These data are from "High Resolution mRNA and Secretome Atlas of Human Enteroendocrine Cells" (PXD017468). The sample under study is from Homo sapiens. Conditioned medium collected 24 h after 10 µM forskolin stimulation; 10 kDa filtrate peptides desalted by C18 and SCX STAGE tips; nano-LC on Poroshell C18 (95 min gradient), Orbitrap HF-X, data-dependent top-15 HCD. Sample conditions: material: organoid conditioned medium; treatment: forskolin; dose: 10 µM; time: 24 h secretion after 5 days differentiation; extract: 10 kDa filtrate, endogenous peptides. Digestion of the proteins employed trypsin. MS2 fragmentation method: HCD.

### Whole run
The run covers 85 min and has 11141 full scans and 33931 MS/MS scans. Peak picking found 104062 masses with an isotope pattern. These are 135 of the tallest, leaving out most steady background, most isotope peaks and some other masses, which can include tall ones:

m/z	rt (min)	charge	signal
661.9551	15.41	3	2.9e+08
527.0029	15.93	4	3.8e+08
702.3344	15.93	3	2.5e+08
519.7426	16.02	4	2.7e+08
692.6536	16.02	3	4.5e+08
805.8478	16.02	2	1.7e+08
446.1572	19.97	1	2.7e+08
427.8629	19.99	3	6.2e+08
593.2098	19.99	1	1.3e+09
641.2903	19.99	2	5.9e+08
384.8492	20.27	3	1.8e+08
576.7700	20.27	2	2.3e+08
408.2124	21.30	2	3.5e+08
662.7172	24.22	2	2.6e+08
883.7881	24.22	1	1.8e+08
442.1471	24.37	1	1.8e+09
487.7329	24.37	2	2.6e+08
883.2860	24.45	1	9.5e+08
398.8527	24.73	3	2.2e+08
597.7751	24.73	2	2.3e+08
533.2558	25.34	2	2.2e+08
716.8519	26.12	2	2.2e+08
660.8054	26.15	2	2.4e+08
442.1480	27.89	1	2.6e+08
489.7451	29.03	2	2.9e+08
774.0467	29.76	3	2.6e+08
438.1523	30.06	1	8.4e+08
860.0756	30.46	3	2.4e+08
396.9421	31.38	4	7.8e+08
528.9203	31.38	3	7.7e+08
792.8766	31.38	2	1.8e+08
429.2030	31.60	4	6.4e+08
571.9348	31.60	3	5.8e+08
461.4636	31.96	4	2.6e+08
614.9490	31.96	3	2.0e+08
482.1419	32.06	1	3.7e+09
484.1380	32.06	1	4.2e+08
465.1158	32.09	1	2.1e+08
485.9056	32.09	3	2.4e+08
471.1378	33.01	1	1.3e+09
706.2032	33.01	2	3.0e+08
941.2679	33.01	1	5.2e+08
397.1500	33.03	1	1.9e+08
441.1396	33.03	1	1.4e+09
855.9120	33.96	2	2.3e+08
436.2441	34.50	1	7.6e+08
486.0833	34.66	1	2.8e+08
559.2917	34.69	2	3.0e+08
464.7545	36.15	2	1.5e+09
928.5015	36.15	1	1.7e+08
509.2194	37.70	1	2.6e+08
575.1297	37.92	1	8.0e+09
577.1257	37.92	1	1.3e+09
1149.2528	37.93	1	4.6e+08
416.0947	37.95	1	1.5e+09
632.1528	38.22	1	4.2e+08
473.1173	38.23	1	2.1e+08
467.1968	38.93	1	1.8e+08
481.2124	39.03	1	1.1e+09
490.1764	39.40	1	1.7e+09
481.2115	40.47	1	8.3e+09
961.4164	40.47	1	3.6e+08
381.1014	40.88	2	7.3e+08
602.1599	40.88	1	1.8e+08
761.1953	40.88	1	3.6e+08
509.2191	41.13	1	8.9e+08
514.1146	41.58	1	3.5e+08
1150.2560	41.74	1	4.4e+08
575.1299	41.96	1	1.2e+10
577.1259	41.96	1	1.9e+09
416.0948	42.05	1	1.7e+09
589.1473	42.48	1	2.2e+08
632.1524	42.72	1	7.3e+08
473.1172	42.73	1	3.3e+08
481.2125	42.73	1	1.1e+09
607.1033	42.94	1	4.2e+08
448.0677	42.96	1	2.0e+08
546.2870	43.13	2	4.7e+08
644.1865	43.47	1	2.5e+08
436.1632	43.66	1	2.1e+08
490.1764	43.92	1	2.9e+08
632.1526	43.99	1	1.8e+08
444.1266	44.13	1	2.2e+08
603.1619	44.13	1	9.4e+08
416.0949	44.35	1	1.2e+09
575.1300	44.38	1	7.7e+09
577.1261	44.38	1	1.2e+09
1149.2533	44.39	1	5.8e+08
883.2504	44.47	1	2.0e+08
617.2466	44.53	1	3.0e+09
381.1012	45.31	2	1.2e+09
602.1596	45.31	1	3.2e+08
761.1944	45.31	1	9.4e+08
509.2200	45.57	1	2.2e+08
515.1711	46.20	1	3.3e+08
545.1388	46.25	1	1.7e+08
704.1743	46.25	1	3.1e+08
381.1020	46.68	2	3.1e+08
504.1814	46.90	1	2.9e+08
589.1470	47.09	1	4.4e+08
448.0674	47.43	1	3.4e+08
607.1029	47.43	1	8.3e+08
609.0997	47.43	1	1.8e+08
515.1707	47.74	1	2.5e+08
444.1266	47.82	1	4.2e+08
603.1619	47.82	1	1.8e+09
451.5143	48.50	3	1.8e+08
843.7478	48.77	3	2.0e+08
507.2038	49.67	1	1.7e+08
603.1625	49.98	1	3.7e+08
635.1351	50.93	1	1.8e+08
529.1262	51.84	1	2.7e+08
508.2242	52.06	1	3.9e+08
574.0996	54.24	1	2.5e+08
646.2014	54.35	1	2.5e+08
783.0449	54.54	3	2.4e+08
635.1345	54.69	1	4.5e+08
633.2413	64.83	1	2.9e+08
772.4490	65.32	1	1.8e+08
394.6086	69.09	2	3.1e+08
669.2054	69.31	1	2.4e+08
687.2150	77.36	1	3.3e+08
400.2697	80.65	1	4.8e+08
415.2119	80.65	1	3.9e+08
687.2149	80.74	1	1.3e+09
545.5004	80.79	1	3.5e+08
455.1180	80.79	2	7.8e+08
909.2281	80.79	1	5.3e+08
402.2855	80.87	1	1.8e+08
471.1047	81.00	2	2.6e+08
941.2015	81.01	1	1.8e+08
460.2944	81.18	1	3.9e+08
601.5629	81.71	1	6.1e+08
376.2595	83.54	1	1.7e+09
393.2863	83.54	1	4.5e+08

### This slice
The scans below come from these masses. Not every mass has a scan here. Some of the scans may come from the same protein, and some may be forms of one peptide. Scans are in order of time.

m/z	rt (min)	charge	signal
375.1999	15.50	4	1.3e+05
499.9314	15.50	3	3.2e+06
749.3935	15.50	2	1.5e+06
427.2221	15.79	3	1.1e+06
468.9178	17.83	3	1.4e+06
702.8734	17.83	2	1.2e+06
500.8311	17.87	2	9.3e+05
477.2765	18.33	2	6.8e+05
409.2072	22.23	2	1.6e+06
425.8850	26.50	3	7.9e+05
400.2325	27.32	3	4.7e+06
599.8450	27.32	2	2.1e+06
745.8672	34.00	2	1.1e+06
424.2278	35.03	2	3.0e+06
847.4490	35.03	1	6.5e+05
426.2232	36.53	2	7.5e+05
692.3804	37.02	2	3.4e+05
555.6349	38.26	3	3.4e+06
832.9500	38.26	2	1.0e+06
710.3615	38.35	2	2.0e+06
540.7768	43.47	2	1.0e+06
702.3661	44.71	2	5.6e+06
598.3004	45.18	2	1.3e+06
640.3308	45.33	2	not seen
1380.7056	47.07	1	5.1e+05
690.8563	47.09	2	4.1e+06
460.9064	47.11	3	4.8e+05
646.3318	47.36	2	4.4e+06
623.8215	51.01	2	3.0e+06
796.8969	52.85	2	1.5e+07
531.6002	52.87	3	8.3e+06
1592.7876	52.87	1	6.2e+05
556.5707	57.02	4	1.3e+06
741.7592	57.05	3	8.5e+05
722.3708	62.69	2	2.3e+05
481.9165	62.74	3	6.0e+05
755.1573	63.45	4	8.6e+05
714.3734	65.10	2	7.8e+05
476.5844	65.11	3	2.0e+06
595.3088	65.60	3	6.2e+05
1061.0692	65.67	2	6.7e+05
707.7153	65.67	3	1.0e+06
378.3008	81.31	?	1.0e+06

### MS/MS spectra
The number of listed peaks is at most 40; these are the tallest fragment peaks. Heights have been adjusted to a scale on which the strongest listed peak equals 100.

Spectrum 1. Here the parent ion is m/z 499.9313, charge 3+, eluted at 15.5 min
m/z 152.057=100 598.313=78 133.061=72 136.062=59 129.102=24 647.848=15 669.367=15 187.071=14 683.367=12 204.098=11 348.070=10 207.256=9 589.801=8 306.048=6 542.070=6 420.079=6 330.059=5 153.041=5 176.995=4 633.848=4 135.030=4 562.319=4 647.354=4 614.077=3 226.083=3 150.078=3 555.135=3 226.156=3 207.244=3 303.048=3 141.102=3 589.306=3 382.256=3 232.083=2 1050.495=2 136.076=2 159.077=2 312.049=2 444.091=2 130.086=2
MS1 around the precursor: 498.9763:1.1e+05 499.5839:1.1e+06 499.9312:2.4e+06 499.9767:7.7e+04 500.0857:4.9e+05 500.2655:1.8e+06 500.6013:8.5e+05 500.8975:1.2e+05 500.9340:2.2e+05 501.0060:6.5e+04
Interpretation: KPRPTRAEGSDVAN
ID confidence: 90%
Source protein: Pyruvate kinase PKM (PKM, P14618)
Matched peaks:
y1+ 133.061
y2-NH3+ 187.071
y2+ 204.098
b2+ 226.156
b3+ 382.256
b11-H2O++ 589.306
b11-NH3++ 589.801
b11++ 598.313
b12++ 647.848
b13++ 683.367

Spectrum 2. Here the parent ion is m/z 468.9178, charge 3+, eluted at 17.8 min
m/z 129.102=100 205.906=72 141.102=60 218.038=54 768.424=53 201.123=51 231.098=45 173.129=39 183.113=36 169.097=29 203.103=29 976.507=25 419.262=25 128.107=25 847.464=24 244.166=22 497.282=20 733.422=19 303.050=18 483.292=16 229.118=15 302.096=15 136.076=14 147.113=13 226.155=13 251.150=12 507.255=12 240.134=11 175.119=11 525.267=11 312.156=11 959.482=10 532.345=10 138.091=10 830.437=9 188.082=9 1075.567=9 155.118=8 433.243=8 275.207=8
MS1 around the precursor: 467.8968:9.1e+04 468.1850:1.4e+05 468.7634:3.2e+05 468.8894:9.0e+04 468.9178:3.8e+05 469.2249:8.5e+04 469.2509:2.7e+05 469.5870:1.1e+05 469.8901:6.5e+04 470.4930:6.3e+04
Interpretation: VTEVENGGSLGSKK
ID confidence: 99%
Source protein: Pyruvate kinase PKM (PKM, P14618)
Matched peaks:
y1-H2O+ 129.102
y1+ 147.113
a2+ 173.129
b2-H2O+ 183.113
b2+ 201.123
y2+ 275.207
b3-H2O+ 312.156
y4+ 419.262
y5+ 532.345
y8+ 733.422
y9-NH3+ 830.437
y9+ 847.464
y10-NH3+ 959.482
y10+ 976.507
y11+ 1075.567

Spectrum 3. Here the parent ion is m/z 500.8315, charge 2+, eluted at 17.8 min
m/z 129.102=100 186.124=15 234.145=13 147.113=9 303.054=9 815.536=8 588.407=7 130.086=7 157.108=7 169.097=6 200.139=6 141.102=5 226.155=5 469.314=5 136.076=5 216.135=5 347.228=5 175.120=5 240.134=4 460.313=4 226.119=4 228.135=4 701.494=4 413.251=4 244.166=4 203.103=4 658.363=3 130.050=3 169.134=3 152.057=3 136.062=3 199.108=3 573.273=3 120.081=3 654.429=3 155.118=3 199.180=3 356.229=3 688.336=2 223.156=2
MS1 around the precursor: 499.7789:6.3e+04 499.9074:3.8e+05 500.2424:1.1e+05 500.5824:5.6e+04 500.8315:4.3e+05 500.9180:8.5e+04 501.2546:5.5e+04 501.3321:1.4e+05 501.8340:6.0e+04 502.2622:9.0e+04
Interpretation: GKNIKIISK
ID confidence: 99%
Source protein: Pyruvate kinase PKM (PKM, P14618)
Matched peaks:
y1-H2O+ 129.102
y1-NH3+ 130.086
y1+ 147.113
b2-NH3+ 169.097
b2+ 186.124
y2-H2O+ 216.135
y2+ 234.145
y3+ 347.228
int KNI 356.229
b4+ 413.251
y4+ 460.313
int NIKI 469.314
y5+ 588.407
b6+ 654.429
y6+ 701.494
y7+ 815.536

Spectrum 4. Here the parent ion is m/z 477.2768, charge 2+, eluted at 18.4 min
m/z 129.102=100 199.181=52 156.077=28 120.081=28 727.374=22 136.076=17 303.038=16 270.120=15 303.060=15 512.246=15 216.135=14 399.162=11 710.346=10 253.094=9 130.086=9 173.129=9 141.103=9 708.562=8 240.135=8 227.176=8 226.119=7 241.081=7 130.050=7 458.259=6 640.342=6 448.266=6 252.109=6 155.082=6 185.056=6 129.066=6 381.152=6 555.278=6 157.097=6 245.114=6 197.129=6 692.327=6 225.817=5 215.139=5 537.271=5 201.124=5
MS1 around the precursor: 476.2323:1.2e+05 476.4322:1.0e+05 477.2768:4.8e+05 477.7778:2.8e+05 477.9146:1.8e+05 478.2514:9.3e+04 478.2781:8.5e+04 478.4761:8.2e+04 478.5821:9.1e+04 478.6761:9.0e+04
Interpretation: IISKIENH
ID confidence: 99%
Source protein: Pyruvate kinase PKM (PKM, P14618) (or a close relative)
Matched peaks:
y1+ 156.077
a2+ 199.181
b2+ 227.176
y2-H2O+ 252.109
y2-NH3+ 253.094
y2+ 270.120
y3-H2O+ 381.152
y3+ 399.162
int SKIE 458.259
y4+ 512.246
y5+ 640.342
y6-NH3+ 710.346
y6+ 727.374

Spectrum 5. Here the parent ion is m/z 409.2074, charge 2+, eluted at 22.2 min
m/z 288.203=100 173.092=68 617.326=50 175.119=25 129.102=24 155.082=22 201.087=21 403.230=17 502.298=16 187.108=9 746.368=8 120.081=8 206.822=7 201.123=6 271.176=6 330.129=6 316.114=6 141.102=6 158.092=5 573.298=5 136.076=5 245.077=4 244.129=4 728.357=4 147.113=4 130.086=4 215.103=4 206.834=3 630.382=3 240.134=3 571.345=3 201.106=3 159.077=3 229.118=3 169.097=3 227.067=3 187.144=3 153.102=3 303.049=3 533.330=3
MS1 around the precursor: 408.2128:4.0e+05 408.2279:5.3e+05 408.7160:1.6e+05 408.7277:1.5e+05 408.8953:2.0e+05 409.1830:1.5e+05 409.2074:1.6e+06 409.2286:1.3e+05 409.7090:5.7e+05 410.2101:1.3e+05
Interpretation: AEDVDLR
ID confidence: 99%
Source protein: Pyruvate kinase PKM (PKM, P14618)
Matched peaks:
y1-NH3+ 158.092
a2+ 173.092
y1+ 175.119
int DV-CO 187.108
b2+ 201.087
int DL-CO 201.123
int DV 215.103
int ED-H2O 227.067
int DL 229.118
int ED 245.077
y2-NH3+ 271.176
y2+ 288.203
b3+ 316.114
int DVD 330.129
y3+ 403.230
y4+ 502.298
y5+ 617.326
y6-H2O+ 728.357
y6+ 746.368

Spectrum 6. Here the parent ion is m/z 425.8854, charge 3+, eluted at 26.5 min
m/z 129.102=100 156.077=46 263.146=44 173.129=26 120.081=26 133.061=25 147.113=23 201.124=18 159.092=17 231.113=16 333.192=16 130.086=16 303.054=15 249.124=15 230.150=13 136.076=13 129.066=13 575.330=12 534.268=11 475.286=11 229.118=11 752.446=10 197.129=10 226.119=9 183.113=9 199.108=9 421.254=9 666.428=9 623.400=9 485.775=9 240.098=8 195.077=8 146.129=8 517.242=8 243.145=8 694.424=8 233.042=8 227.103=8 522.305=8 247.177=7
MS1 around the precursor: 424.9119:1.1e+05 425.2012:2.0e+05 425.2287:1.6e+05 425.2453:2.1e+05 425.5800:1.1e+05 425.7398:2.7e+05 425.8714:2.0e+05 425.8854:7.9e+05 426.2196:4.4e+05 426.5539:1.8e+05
Interpretation: DQQESLNKWK
ID confidence: 65%
Source protein: Lupus La protein (SSB, P05455), if the peptide is right
Matched peaks:
y1-H2O+ 129.102
y1-NH3+ 130.086
y1+ 147.113
Imm-W 159.092
y2+ 333.192
y4+ 575.330

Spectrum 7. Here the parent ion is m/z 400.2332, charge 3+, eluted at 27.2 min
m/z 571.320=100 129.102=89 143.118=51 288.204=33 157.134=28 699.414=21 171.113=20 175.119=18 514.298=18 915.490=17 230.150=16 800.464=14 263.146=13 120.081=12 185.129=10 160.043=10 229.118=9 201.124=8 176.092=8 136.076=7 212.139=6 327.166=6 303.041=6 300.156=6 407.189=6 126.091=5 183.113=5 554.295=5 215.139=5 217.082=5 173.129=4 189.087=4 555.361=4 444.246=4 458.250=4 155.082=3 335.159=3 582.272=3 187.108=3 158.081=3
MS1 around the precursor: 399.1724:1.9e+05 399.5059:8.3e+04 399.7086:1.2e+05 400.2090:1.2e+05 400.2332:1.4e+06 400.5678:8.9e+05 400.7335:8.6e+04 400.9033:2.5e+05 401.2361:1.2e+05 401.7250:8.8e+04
Interpretation: VALDTKGPEIR
ID confidence: 99%
Source protein: Pyruvate kinase PKM (PKM, P14618)
Matched peaks:
a2+ 143.118
int GP 155.082
int AL-CO 157.134
b2+ 171.113
y1+ 175.119
int AL 185.129
int DT-CO 189.087
int LD-CO 201.124
int TK-H2O 212.139
int DT 217.082
int LD 229.118
int TK 230.150
y2+ 288.204
int ALD 300.156
y8++ 458.250
y4+ 514.298
y5-NH3+ 554.295
y5+ 571.320
y6+ 699.414
y7+ 800.464
y8+ 915.490

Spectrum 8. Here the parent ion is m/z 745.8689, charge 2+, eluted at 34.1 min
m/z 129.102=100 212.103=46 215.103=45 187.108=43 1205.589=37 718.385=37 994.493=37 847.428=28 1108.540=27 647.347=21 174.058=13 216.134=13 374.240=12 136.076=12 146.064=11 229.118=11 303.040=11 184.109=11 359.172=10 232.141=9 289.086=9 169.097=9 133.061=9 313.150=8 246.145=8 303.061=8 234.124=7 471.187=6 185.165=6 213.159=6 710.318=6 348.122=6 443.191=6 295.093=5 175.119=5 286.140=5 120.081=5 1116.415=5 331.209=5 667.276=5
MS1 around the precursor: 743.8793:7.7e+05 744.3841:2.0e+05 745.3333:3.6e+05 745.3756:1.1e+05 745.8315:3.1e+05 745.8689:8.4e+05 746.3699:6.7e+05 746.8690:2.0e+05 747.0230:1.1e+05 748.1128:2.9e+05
Interpretation: DVAPNFEANTTVGR
ID confidence: 99%
Source protein: Peroxiredoxin-6 (PRDX6, P30041)
Matched peaks:
Imm-F 120.081
int AP 169.097
y1+ 175.119
int PN-CO 184.109
a2+ 187.108
int PN 212.103
b2+ 215.103
y2+ 232.141
b3+ 286.140
y3+ 331.209
int PNF 359.172
y6+ 647.347
y7+ 718.385
y8+ 847.428
y9+ 994.493
y10+ 1108.540
y11+ 1205.589

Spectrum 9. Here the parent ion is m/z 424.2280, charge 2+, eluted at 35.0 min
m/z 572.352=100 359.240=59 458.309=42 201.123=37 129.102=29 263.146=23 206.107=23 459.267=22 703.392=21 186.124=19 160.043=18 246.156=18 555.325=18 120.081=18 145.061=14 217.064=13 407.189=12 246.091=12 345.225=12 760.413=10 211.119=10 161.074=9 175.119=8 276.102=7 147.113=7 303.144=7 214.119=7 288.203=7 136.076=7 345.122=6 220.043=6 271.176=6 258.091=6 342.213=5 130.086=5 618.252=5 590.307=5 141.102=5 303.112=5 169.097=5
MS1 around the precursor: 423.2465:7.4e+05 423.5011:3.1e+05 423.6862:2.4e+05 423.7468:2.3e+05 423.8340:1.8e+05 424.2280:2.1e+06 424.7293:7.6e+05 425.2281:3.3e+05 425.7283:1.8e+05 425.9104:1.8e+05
Interpretation: SGMNVARL
ID confidence: 99%
Source protein: Pyruvate kinase PKM (PKM, P14618)
Matched peaks:
b2+ 145.061
int NV-CO 186.124
int NV 214.119
int MN 246.091
b3-H2O+ 258.091
y2-NH3+ 271.176
b3+ 276.102
y2+ 288.203
int GMN 303.112
y3-NH3+ 342.213
y3+ 359.240
y4+ 458.309
y5-NH3+ 555.325
y5+ 572.352
y6+ 703.392
y7+ 760.413

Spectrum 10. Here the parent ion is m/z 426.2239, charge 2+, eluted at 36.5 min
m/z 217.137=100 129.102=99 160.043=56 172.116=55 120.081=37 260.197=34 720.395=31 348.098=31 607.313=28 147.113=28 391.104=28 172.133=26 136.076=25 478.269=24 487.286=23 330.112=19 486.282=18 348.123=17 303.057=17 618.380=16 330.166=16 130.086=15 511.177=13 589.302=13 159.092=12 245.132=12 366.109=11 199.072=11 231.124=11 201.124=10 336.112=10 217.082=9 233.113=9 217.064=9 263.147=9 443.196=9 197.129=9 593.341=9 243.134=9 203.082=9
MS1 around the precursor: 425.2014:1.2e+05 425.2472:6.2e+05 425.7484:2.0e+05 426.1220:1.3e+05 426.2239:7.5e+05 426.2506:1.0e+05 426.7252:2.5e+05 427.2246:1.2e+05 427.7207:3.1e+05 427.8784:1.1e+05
Interpretation: MLESMIK
ID confidence: 99%
Source protein: Pyruvate kinase PKM (PKM, P14618)
Matched peaks:
y1-H2O+ 129.102
y1-NH3+ 130.086
y1+ 147.113
a2+ 217.137
y4-NH3++ 231.124
b2+ 245.132
y2+ 260.197
int ESM-H2O 330.112
int LES 330.166
int ESM 348.123
b4-H2O+ 443.196
y4+ 478.269
y5-H2O+ 589.302
y5+ 607.313
y6+ 720.395

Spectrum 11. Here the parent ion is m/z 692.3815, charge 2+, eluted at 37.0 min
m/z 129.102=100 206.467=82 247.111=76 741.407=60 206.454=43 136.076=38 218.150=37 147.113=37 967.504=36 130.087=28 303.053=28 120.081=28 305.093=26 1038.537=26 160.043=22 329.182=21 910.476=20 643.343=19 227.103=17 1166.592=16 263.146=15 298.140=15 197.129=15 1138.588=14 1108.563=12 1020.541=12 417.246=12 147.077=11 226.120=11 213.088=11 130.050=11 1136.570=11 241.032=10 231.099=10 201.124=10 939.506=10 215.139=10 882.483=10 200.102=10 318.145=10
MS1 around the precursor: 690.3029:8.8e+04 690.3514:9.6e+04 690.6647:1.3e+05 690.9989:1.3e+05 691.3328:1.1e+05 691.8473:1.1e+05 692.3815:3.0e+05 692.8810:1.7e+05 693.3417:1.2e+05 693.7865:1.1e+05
Interpretation: [+42.0106]-AMLRVQPEAQAK
ID confidence: 90%
Source protein: Proteasome activator complex subunit 1 (PSME1, Q06323)
Matched peaks:
y1-H2O+ 129.102
y1-NH3+ 130.087
y1+ 147.113
y2-NH3+ 201.124
y2+ 218.150
int PEA 298.140
y3-NH3+ 329.182
y4+ 417.246
y6+ 643.343
b6+ 741.407
a8+ 939.506
b8+ 967.504
b9-H2O+ 1020.541
b9+ 1038.537
b10+ 1166.592

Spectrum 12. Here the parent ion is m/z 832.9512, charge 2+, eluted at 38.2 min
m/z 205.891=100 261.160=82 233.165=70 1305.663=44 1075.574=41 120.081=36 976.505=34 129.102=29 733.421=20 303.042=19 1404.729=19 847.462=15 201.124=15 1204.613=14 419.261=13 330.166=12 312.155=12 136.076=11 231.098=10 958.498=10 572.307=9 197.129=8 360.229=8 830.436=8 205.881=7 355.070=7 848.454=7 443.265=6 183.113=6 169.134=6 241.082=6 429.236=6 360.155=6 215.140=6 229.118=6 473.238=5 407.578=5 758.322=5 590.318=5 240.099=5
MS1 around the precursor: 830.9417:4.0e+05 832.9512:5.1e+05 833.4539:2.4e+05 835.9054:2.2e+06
Relative to scan 2, this peptide measures about 260.16 Da heavier. Recurring here: scan 2's y4+, y8+, y9+, y10+ and y11+.
Interpretation: FLVTEVENGGSLGSKK
ID confidence: 99%
Source protein: Pyruvate kinase PKM (PKM, P14618)
Matched peaks:
Imm-F 120.081
y1-H2O+ 129.102
int VT-H2O 183.113
int VT 201.124
int EV 229.118
int TE 231.098
a2+ 233.165
b2+ 261.160
int VTE-H2O 312.155
int VTE 330.166
b3+ 360.229
y4+ 419.261
int VTEV 429.236
b4-H2O+ 443.265
b5-H2O+ 572.307
b5+ 590.318
y8+ 733.421
y9-NH3+ 830.436
y9+ 847.462
y10-H2O+ 958.498
y10+ 976.505
y11+ 1075.574
y12+ 1204.613
y13+ 1305.663
y14+ 1404.729

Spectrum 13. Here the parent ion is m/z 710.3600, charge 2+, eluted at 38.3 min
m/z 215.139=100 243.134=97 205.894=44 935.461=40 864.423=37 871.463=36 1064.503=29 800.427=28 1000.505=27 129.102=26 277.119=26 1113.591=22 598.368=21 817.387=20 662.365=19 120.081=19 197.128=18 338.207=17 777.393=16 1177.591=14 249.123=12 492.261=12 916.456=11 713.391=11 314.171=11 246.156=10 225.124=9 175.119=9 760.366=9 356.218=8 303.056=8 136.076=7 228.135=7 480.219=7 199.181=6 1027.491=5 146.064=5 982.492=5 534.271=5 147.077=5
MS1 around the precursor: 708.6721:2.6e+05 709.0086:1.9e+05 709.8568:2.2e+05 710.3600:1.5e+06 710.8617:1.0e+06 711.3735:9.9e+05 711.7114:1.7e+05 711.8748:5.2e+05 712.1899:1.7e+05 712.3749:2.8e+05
Interpretation: EILEASDGIM[+15.9949]VAR
ID confidence: 99%
Source protein: Pyruvate kinase PKM (PKM, P14618)
Matched peaks:
y1+ 175.119
a2+ 215.139
b2-H2O+ 225.124
b2+ 243.134
y2+ 246.156
int LEA 314.171
b3-H2O+ 338.207
b3+ 356.218
y4+ 492.261
y6-CH4SO+ 598.368
y6+ 662.365
y7-CH4SO+ 713.391
y7-NH3+ 760.366
y7+ 777.393
y8-CH4SO+ 800.427
y8+ 864.423
y9-CH4SO+ 871.463
y9+ 935.461
y10-CH4SO+ 1000.505
y10+ 1064.503
y11-CH4SO+ 1113.591
y11+ 1177.591

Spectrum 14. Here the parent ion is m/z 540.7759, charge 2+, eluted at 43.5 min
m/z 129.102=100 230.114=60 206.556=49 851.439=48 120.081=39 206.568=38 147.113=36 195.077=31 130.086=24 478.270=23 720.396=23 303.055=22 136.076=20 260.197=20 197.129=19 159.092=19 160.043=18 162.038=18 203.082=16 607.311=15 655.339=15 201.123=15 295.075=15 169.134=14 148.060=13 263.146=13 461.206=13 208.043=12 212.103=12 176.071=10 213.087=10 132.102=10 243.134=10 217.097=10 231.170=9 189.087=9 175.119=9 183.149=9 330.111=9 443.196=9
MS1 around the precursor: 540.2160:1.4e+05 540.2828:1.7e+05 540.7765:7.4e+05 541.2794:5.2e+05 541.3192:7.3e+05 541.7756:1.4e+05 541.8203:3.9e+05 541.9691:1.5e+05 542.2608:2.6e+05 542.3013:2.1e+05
Against scan 10, the neutral mass is about 229.10 Da heavier. Shared peaks include that scan's y1+, y2+, y4+, y5+ and y6+.
Interpretation: TQMLESMIK
ID confidence: 99%
Source protein: Pyruvate kinase PKM (PKM, P14618)
Matched peaks:
y1-H2O+ 129.102
y1-NH3+ 130.086
y1+ 147.113
b2-H2O+ 212.103
b2-NH3+ 213.087
b2+ 230.114
y2+ 260.197
int MLES 461.206
y4+ 478.270
y5+ 607.311
y6+ 720.396
y7+ 851.439

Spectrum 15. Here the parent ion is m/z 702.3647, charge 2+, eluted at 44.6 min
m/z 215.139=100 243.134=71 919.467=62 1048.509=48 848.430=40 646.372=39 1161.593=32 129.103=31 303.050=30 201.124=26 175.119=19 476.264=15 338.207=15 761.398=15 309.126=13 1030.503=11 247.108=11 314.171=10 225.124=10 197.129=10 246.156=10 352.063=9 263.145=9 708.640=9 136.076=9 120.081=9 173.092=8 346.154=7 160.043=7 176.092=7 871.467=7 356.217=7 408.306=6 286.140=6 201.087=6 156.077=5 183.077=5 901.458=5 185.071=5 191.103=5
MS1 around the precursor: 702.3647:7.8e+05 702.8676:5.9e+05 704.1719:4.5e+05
Compared with scan 13, the neutral mass is about 15.99 Da lighter. The peaks in common include that scan's b2+, b3+, y1+ and y2+. Shifted by that mass: that scan's y4+ to 476.264, y6+ to 646.372, y7+ to 761.398, y8+ to 848.430, y9+ to 919.467.
Interpretation: EILEASDGIMVAR
ID confidence: 99%
Source protein: Pyruvate kinase PKM (PKM, P14618)
Matched peaks:
int EA-CO 173.092
y1+ 175.119
int EA-H2O 183.077
int EA 201.087
a2+ 215.139
b2-H2O+ 225.124
b2+ 243.134
y2+ 246.156
int DGI 286.140
int LEA 314.171
b3-H2O+ 338.207
b3+ 356.217
y4+ 476.264
y6+ 646.372
y7+ 761.398
y8+ 848.430
y9-H2O+ 901.458
y9+ 919.467
y10-H2O+ 1030.503
y10+ 1048.509
y11+ 1161.593

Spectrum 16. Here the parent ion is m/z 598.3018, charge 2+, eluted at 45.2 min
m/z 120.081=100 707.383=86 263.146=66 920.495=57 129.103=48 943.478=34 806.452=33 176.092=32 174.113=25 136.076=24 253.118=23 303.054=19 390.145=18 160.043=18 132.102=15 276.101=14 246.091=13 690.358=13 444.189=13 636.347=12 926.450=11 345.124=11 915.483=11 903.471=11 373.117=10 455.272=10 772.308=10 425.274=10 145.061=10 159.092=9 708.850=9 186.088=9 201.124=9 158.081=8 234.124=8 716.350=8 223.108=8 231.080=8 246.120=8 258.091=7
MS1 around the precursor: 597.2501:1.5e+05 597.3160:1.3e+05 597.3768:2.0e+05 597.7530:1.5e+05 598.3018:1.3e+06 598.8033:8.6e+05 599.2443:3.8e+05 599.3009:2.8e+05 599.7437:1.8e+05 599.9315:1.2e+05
Compared with scan 9, the neutral mass is about 348.15 Da heavier. Shared peaks include that scan's b2+ and b3+. Shifted by that mass: scan 9's y2+ to 636.347 (y5+ here), y3+ to 707.383 (y6+ here), y4+ to 806.452 (y7+ here), y5+ to 920.495 (y8+ here).
Interpretation: SGMNVARLNFS
ID confidence: 99%
Source protein: Pyruvate kinase PKM (PKM, P14618)
Matched peaks:
Imm-F 120.081
b2+ 145.061
int MN 246.091
y2+ 253.118
b3-H2O+ 258.091
b3+ 276.101
b4-NH3+ 373.117
b4+ 390.145
int ARLN 455.272
y5+ 636.347
y6-NH3+ 690.358
y6+ 707.383
b7+ 716.350
y7+ 806.452
y8-NH3+ 903.471
a9+ 915.483
y8+ 920.495
b9-NH3+ 926.450
b9+ 943.478

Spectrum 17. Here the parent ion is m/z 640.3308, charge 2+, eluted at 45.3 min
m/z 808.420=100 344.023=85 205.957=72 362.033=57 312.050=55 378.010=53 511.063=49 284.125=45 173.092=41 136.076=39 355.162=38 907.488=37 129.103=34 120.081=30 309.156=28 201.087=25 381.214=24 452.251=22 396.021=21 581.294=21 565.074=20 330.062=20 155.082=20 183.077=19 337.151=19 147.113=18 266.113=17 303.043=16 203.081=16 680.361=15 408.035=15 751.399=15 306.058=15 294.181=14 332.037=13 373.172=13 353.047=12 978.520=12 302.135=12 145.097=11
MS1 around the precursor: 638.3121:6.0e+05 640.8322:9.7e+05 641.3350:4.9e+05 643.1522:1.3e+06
Interpretation: EATAVGAVEASFK
ID confidence: 99%
Source protein: Pyruvate kinase PKM (PKM, P14618)
Matched peaks:
Imm-F 120.081
y1-H2O+ 129.103
y1+ 147.113
a2+ 173.092
b2-H2O+ 183.077
b2+ 201.087
b3-H2O+ 284.125
y2+ 294.181
b3+ 302.135
b4-H2O+ 355.162
b4+ 373.172
y3+ 381.214
y4+ 452.251
y5+ 581.294
y6+ 680.361
y7+ 751.399
y8+ 808.420
y9+ 907.488
y10+ 978.520

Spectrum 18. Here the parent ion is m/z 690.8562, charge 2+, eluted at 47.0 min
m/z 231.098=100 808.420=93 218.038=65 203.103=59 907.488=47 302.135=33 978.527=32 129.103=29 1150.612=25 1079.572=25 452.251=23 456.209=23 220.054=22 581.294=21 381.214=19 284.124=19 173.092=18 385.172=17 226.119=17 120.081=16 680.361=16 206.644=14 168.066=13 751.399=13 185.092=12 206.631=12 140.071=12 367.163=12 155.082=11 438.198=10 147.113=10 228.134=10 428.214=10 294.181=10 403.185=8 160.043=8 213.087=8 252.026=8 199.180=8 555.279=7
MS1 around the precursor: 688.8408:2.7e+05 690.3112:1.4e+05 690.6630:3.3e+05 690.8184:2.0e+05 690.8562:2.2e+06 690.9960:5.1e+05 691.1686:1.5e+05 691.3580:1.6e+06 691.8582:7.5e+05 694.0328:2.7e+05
Compared with scan 17, this peptide measures about 101.05 Da heavier. Recurring here: scan 17's y3+, y4+, y5+, y6+, y7+, y8+, y9+ and y10+. Shifted by that mass: scan 17's b2+ to 302.135 (b3+ here), b3+ to 403.185 (b4+ here).
Interpretation: TEATAVGAVEASFK
ID confidence: 99%
Source protein: Pyruvate kinase PKM (PKM, P14618)
Matched peaks:
Imm-F 120.081
y1-H2O+ 129.103
y1+ 147.113
int AT-H2O 155.082
int AT 173.092
a2+ 203.103
b2-H2O+ 213.087
int AVG 228.134
b2+ 231.098
b3-H2O+ 284.124
y2+ 294.181
b3+ 302.135
y3+ 381.214
b4-H2O+ 385.172
b4+ 403.185
y4+ 452.251
b5-H2O+ 456.209
b6-H2O+ 555.279
y5+ 581.294
y6+ 680.361
y7+ 751.399
y8+ 808.420
y9+ 907.488
y10+ 978.527
y11+ 1079.572
y12+ 1150.612

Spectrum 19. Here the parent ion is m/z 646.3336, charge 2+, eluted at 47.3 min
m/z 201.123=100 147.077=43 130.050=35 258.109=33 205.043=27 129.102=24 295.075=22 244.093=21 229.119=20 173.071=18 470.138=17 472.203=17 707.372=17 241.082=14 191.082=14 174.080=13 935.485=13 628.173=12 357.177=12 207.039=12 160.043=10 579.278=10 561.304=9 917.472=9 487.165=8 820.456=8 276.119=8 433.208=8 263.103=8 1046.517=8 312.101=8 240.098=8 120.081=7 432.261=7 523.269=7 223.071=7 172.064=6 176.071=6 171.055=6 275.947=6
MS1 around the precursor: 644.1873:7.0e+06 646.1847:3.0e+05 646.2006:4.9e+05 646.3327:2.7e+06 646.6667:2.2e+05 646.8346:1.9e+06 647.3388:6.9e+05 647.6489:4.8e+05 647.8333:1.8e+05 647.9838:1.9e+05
Interpretation: DIQDLKFGVEQ
ID confidence: 99%
Source protein: Pyruvate kinase PKM (PKM, P14618)
Matched peaks:
Imm-F 120.081
y1-NH3+ 130.050
y1+ 147.077
a2+ 201.123
b2+ 229.119
int QD 244.093
y2-H2O+ 258.109
y2+ 276.119
b3+ 357.177
int KFGV 432.261
int FGVE 433.208
b4+ 472.203
y9-H2O++ 523.269
y5+ 579.278
y6+ 707.372
y7+ 820.456
b8+ 917.472
y8+ 935.485
y9-NH3+ 1046.517

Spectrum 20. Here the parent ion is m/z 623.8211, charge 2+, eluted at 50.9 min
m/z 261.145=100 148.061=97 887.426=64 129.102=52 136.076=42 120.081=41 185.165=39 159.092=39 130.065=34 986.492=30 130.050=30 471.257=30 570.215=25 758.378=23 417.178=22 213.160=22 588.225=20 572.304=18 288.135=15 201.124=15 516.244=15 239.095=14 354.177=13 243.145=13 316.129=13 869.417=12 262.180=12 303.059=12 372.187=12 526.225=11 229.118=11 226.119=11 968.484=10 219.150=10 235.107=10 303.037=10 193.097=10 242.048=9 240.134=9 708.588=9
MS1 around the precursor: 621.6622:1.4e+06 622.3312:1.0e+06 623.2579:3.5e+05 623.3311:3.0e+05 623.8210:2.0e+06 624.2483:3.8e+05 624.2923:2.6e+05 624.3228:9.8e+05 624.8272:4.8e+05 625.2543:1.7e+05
Interpretation: NKEVTWEVLE
ID confidence: 99%
Source protein: Lupus La protein (SSB, P05455)
Matched peaks:
y1-H2O+ 130.050
y1+ 148.061
Imm-W 159.092
int VL-CO 185.165
int VT 201.124
int VL 213.160
b2-NH3+ 226.119
int EV 229.118
b2+ 243.145
y2+ 261.145
int TW 288.135
int WE 316.129
b3-H2O+ 354.177
b3+ 372.187
int TWE 417.178
b4+ 471.257
int EVTW 516.244
b5+ 572.304
b6+ 758.378
b7-H2O+ 869.417
b7+ 887.426
b8-H2O+ 968.484
b8+ 986.492

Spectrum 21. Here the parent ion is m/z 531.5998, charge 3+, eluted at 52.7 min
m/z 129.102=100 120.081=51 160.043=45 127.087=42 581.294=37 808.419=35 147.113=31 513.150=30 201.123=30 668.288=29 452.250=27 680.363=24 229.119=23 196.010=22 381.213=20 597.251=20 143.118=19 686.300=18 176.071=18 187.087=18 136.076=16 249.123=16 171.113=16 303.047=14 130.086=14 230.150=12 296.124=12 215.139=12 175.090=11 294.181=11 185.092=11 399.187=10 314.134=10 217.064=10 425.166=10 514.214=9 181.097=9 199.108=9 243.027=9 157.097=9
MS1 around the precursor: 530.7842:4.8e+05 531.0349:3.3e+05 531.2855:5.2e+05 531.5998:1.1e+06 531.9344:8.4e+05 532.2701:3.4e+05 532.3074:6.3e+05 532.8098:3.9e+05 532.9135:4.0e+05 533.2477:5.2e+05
Relative to scan 18, the neutral mass is about 212.08 Da heavier. Shared peaks include scan 18's y1+, y2+, y3+, y4+, y5+, y6+ and y8+. Shifted by that mass: that scan's b3+ to 514.214 (b5+ here).
Interpretation: DPTEATAVGAVEASFK
ID confidence: 99%
Source protein: Pyruvate kinase PKM (PKM, P14618)
Matched peaks:
Imm-F 120.081
y1-H2O+ 129.102
y1-NH3+ 130.086
int AV-CO 143.118
y1+ 147.113
int VG 157.097
int AV 171.113
int PT-H2O 181.097
a2+ 185.092
int PT 199.108
int VE-CO 201.123
int VE 229.119
y2+ 294.181
b3-H2O+ 296.124
b3+ 314.134
y3+ 381.213
int PTEA 399.187
b4-H2O+ 425.166
y4+ 452.250
b5+ 514.214
y5+ 581.294
b6-H2O+ 597.251
b7-H2O+ 668.288
y6+ 680.363
b7+ 686.300
y8+ 808.419

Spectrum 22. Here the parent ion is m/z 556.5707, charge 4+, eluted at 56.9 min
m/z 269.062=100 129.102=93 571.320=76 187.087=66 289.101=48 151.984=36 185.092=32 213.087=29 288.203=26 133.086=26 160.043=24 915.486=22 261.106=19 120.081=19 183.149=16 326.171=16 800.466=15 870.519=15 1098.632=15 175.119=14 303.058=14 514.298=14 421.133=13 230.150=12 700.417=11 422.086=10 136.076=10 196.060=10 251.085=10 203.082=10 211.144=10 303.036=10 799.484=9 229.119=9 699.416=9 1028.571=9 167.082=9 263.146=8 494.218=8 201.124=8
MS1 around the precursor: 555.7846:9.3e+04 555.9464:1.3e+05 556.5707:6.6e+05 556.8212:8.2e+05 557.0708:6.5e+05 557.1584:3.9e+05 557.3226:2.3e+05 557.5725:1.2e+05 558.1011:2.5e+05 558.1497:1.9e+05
Against scan 7, this peptide measures about 1024.58 Da heavier. Shared peaks include scan 7's y1+, y2+, y4+, y5+, y6+, y7+ and y8+.
Interpretation: DPILYRPVAVALDTKGPEIR
ID confidence: 99%
Source protein: Pyruvate kinase PKM (PKM, P14618)
Matched peaks:
Imm-Y 136.076
y1+ 175.119
a2+ 185.092
b2+ 213.087
y2+ 288.203
b3+ 326.171
y4+ 514.298
y5+ 571.320
y6+ 699.416
y7+ 800.466
y8+ 915.486
y9+ 1028.571

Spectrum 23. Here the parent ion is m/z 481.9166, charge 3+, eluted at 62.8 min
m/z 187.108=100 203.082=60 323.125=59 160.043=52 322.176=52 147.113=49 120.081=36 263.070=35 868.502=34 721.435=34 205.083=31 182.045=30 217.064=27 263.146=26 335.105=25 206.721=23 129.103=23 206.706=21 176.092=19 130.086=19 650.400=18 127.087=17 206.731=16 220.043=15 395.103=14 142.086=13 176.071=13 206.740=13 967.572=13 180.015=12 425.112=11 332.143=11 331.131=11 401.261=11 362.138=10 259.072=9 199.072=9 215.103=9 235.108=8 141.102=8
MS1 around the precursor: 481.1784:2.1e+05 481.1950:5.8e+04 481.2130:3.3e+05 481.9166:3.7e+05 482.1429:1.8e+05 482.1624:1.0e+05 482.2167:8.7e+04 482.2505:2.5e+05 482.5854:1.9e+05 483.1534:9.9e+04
Interpretation: DVDM[+15.9949]VFASFIRK
ID confidence: 99%
Source protein: Pyruvate kinase PKM (PKM, P14618)
Matched peaks:
Imm-F 120.081
y1-H2O+ 129.103
y1-NH3+ 130.086
y1+ 147.113
a2+ 187.108
b2+ 215.103
int VDM[+15.9949] 362.138
y5+ 650.400
y6+ 721.435
y7+ 868.502
y8+ 967.572

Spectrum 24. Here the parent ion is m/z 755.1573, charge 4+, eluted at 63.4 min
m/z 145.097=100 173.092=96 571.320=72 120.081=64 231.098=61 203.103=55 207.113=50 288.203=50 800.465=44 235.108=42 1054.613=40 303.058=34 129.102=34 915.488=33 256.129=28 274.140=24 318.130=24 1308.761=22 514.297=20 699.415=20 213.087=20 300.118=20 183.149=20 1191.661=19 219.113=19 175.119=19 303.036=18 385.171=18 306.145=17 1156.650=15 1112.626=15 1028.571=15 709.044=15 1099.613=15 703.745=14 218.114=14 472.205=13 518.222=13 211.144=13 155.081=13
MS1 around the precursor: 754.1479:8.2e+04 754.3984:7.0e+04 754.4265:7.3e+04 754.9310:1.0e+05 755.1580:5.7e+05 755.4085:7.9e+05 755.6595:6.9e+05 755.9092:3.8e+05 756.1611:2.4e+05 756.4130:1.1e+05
Relative to scan 22, the neutral mass is about 794.35 Da heavier. The peaks in common include that scan's y1+, y2+, y4+, y5+, y6+, y7+, y8+ and y9+.
Interpretation: TATESFASDPILYRPVAVALDTKGPEIR
ID confidence: 90%
Source protein: Pyruvate kinase PKM (PKM, P14618)
Matched peaks:
Imm-F 120.081
a2+ 145.097
b2-H2O+ 155.081
b2+ 173.092
y1+ 175.119
int PI-CO 183.149
int TE-CO 203.103
int SF-CO 207.113
int PI 211.144
int DP 213.087
int FA 219.113
int TE 231.098
int SF 235.108
b3-H2O+ 256.129
b3+ 274.140
y2+ 288.203
int SDP 300.118
int SFA 306.145
int TES 318.130
b4-H2O+ 385.171
b5-H2O+ 472.205
y4+ 514.297
y5+ 571.320
y6+ 699.415
y7+ 800.465
y8+ 915.488
y9+ 1028.571
y19++ 1054.613
y10+ 1099.613

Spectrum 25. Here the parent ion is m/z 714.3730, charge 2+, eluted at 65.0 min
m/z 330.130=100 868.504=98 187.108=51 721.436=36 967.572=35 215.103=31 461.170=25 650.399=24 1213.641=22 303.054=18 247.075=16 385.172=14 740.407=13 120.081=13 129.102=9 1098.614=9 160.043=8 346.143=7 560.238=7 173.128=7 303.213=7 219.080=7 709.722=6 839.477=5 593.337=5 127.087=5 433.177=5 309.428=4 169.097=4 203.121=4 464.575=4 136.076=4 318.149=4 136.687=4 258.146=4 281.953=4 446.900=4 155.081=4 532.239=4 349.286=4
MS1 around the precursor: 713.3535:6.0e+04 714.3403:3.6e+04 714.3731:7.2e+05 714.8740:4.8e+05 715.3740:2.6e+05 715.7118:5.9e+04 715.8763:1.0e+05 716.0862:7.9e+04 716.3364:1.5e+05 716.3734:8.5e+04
Against scan 23, the neutral mass is about 16.00 Da lighter. Recurring here: scan 23's b2+, y5+, y6+, y7+ and y8+.
Interpretation: DVDMVFASFIRK
ID confidence: 99%
Source protein: Pyruvate kinase PKM (PKM, P14618)
Matched peaks:
Imm-F 120.081
y1-H2O+ 129.102
a2+ 187.108
b2+ 215.103
int DM-CO 219.080
int DM 247.075
y2+ 303.213
b3+ 330.130
int VDM 346.143
a4+ 433.177
b4+ 461.170
b5+ 560.238
y5+ 650.399
y6+ 721.436
y7+ 868.504
y8+ 967.572
y9+ 1098.614
y10+ 1213.641

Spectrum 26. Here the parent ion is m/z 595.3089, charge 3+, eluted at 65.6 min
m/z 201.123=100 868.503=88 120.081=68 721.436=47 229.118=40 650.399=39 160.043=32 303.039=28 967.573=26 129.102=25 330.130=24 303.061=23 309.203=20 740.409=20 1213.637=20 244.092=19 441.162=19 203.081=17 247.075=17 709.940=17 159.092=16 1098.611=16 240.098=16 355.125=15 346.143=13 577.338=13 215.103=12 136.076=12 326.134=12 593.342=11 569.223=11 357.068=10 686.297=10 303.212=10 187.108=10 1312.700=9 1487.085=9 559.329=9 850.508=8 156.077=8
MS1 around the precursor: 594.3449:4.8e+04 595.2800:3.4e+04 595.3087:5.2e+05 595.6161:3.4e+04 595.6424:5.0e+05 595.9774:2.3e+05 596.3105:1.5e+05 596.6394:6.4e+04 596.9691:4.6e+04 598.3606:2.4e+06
Against scan 25, the neutral mass is about 356.17 Da heavier. Shared peaks include that scan's y2+, y5+, y6+, y7+, y8+, y9+ and y10+. Shifted by that mass: that scan's b3+ to 686.297 (b6+ here).
Interpretation: VEQDVDMVFASFIRK
ID confidence: 99%
Source protein: Pyruvate kinase PKM (PKM, P14618)
Matched peaks:
Imm-F 120.081
y1-H2O+ 129.102
int DV-CO 187.108
a2+ 201.123
int DV 215.103
b2+ 229.118
int QD 244.092
int DM 247.075
y2+ 303.212
int DVD 330.130
int VDM 346.143
y5+ 650.399
b6+ 686.297
y6+ 721.436
y7+ 868.503
y8+ 967.573
y9+ 1098.611
y10+ 1213.637
y11+ 1312.700

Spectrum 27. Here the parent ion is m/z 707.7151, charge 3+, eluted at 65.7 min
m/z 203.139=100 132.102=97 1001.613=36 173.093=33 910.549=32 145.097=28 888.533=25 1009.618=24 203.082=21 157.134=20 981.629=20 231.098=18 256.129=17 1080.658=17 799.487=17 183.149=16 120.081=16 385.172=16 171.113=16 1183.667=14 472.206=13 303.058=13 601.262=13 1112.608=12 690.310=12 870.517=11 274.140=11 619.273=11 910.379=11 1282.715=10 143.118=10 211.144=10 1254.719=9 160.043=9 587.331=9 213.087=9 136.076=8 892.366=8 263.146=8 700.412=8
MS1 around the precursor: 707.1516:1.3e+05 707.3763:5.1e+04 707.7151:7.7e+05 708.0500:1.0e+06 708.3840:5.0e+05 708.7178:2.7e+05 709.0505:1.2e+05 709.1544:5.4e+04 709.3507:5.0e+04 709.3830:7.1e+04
Compared with scan 24, the neutral mass is about 896.48 Da lighter. The peaks in common include that scan's b2+ and b3+. Moved by the same mass: that scan's y10+ to 203.139 (y2+ here).
Interpretation: TATESFASDPILYRPVAVAL
ID confidence: 90%
Source protein: Pyruvate kinase PKM (PKM, P14618)
Matched peaks:
Imm-F 120.081
y1+ 132.102
Imm-Y 136.076
int VA-CO 143.118
a2+ 145.097
int VA 171.113
b2+ 173.093
int PI-CO 183.149
y2+ 203.139
int PI 211.144
int DP 213.087
int TE 231.098
b3-H2O+ 256.129
b3+ 274.140
b4-H2O+ 385.172
b5-H2O+ 472.206
b6-H2O+ 619.273
b7-H2O+ 690.310
y8+ 888.533
b9-H2O+ 892.366
b9+ 910.379
y9+ 1001.613

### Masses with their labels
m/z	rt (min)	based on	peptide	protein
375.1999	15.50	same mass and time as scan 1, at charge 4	KPRPTRAEGSDVAN	PKM
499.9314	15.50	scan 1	KPRPTRAEGSDVAN	PKM
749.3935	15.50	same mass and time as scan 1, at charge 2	KPRPTRAEGSDVAN	PKM
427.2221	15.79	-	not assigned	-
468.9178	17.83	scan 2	VTEVENGGSLGSKK	PKM
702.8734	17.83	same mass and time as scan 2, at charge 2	VTEVENGGSLGSKK	PKM
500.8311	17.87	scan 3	GKNIKIISK	PKM
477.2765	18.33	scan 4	IISKIENH	PKM (or a close relative)
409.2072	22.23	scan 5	AEDVDLR	PKM
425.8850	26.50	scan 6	DQQESLNKWK (uncertain)	SSB, if the peptide is right
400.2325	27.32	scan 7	VALDTKGPEIR	PKM
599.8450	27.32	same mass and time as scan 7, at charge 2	VALDTKGPEIR	PKM
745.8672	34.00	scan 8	DVAPNFEANTTVGR	PRDX6
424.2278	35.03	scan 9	SGMNVARL	PKM
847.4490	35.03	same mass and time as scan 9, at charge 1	SGMNVARL	PKM
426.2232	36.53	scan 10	MLESMIK	PKM
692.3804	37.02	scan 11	[+42.0106]-AMLRVQPEAQAK	PSME1
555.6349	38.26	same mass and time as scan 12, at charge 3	FLVTEVENGGSLGSKK	PKM
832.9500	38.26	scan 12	FLVTEVENGGSLGSKK	PKM
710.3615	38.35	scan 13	EILEASDGIM[+15.9949]VAR	PKM
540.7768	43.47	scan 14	TQMLESMIK	PKM
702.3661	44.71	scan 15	EILEASDGIMVAR	PKM
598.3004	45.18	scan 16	SGMNVARLNFS	PKM
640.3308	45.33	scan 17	EATAVGAVEASFK	PKM
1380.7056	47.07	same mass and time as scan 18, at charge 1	TEATAVGAVEASFK	PKM
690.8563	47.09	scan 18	TEATAVGAVEASFK	PKM
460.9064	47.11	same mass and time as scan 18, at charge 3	TEATAVGAVEASFK	PKM
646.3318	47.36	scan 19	DIQDLKFGVEQ	PKM
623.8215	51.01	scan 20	NKEVTWEVLE	SSB
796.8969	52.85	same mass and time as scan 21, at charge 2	DPTEATAVGAVEASFK	PKM
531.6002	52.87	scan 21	DPTEATAVGAVEASFK	PKM
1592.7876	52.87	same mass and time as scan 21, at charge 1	DPTEATAVGAVEASFK	PKM
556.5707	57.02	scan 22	DPILYRPVAVALDTKGPEIR	PKM
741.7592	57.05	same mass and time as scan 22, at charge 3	DPILYRPVAVALDTKGPEIR	PKM
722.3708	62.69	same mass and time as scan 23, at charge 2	DVDM[+15.9949]VFASFIRK	PKM
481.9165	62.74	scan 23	DVDM[+15.9949]VFASFIRK	PKM
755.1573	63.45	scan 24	TATESFASDPILYRPVAVALDTKGPEIR	PKM
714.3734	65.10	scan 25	DVDMVFASFIRK	PKM
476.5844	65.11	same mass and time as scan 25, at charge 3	DVDMVFASFIRK	PKM
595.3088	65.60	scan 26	VEQDVDMVFASFIRK	PKM
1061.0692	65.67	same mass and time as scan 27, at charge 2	TATESFASDPILYRPVAVAL	PKM
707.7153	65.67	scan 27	TATESFASDPILYRPVAVAL	PKM
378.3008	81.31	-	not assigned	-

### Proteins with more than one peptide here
- Scans 1, 2, 3, 4, 5, 7, 9, 10, 12, 13, 14, 15, 16, 17, 18, 19, 21, 22, 23, 24, 25, 26 and 27: 21 peptides of Pyruvate kinase PKM (PKM, P14618). These scans cover residues 67-77, 93-120, 192-207, 225-247, 262-274, 282-294, 328-350, 407-422 and 483-489 of its 531 residues. 1 of the peptides could also come from a close relative.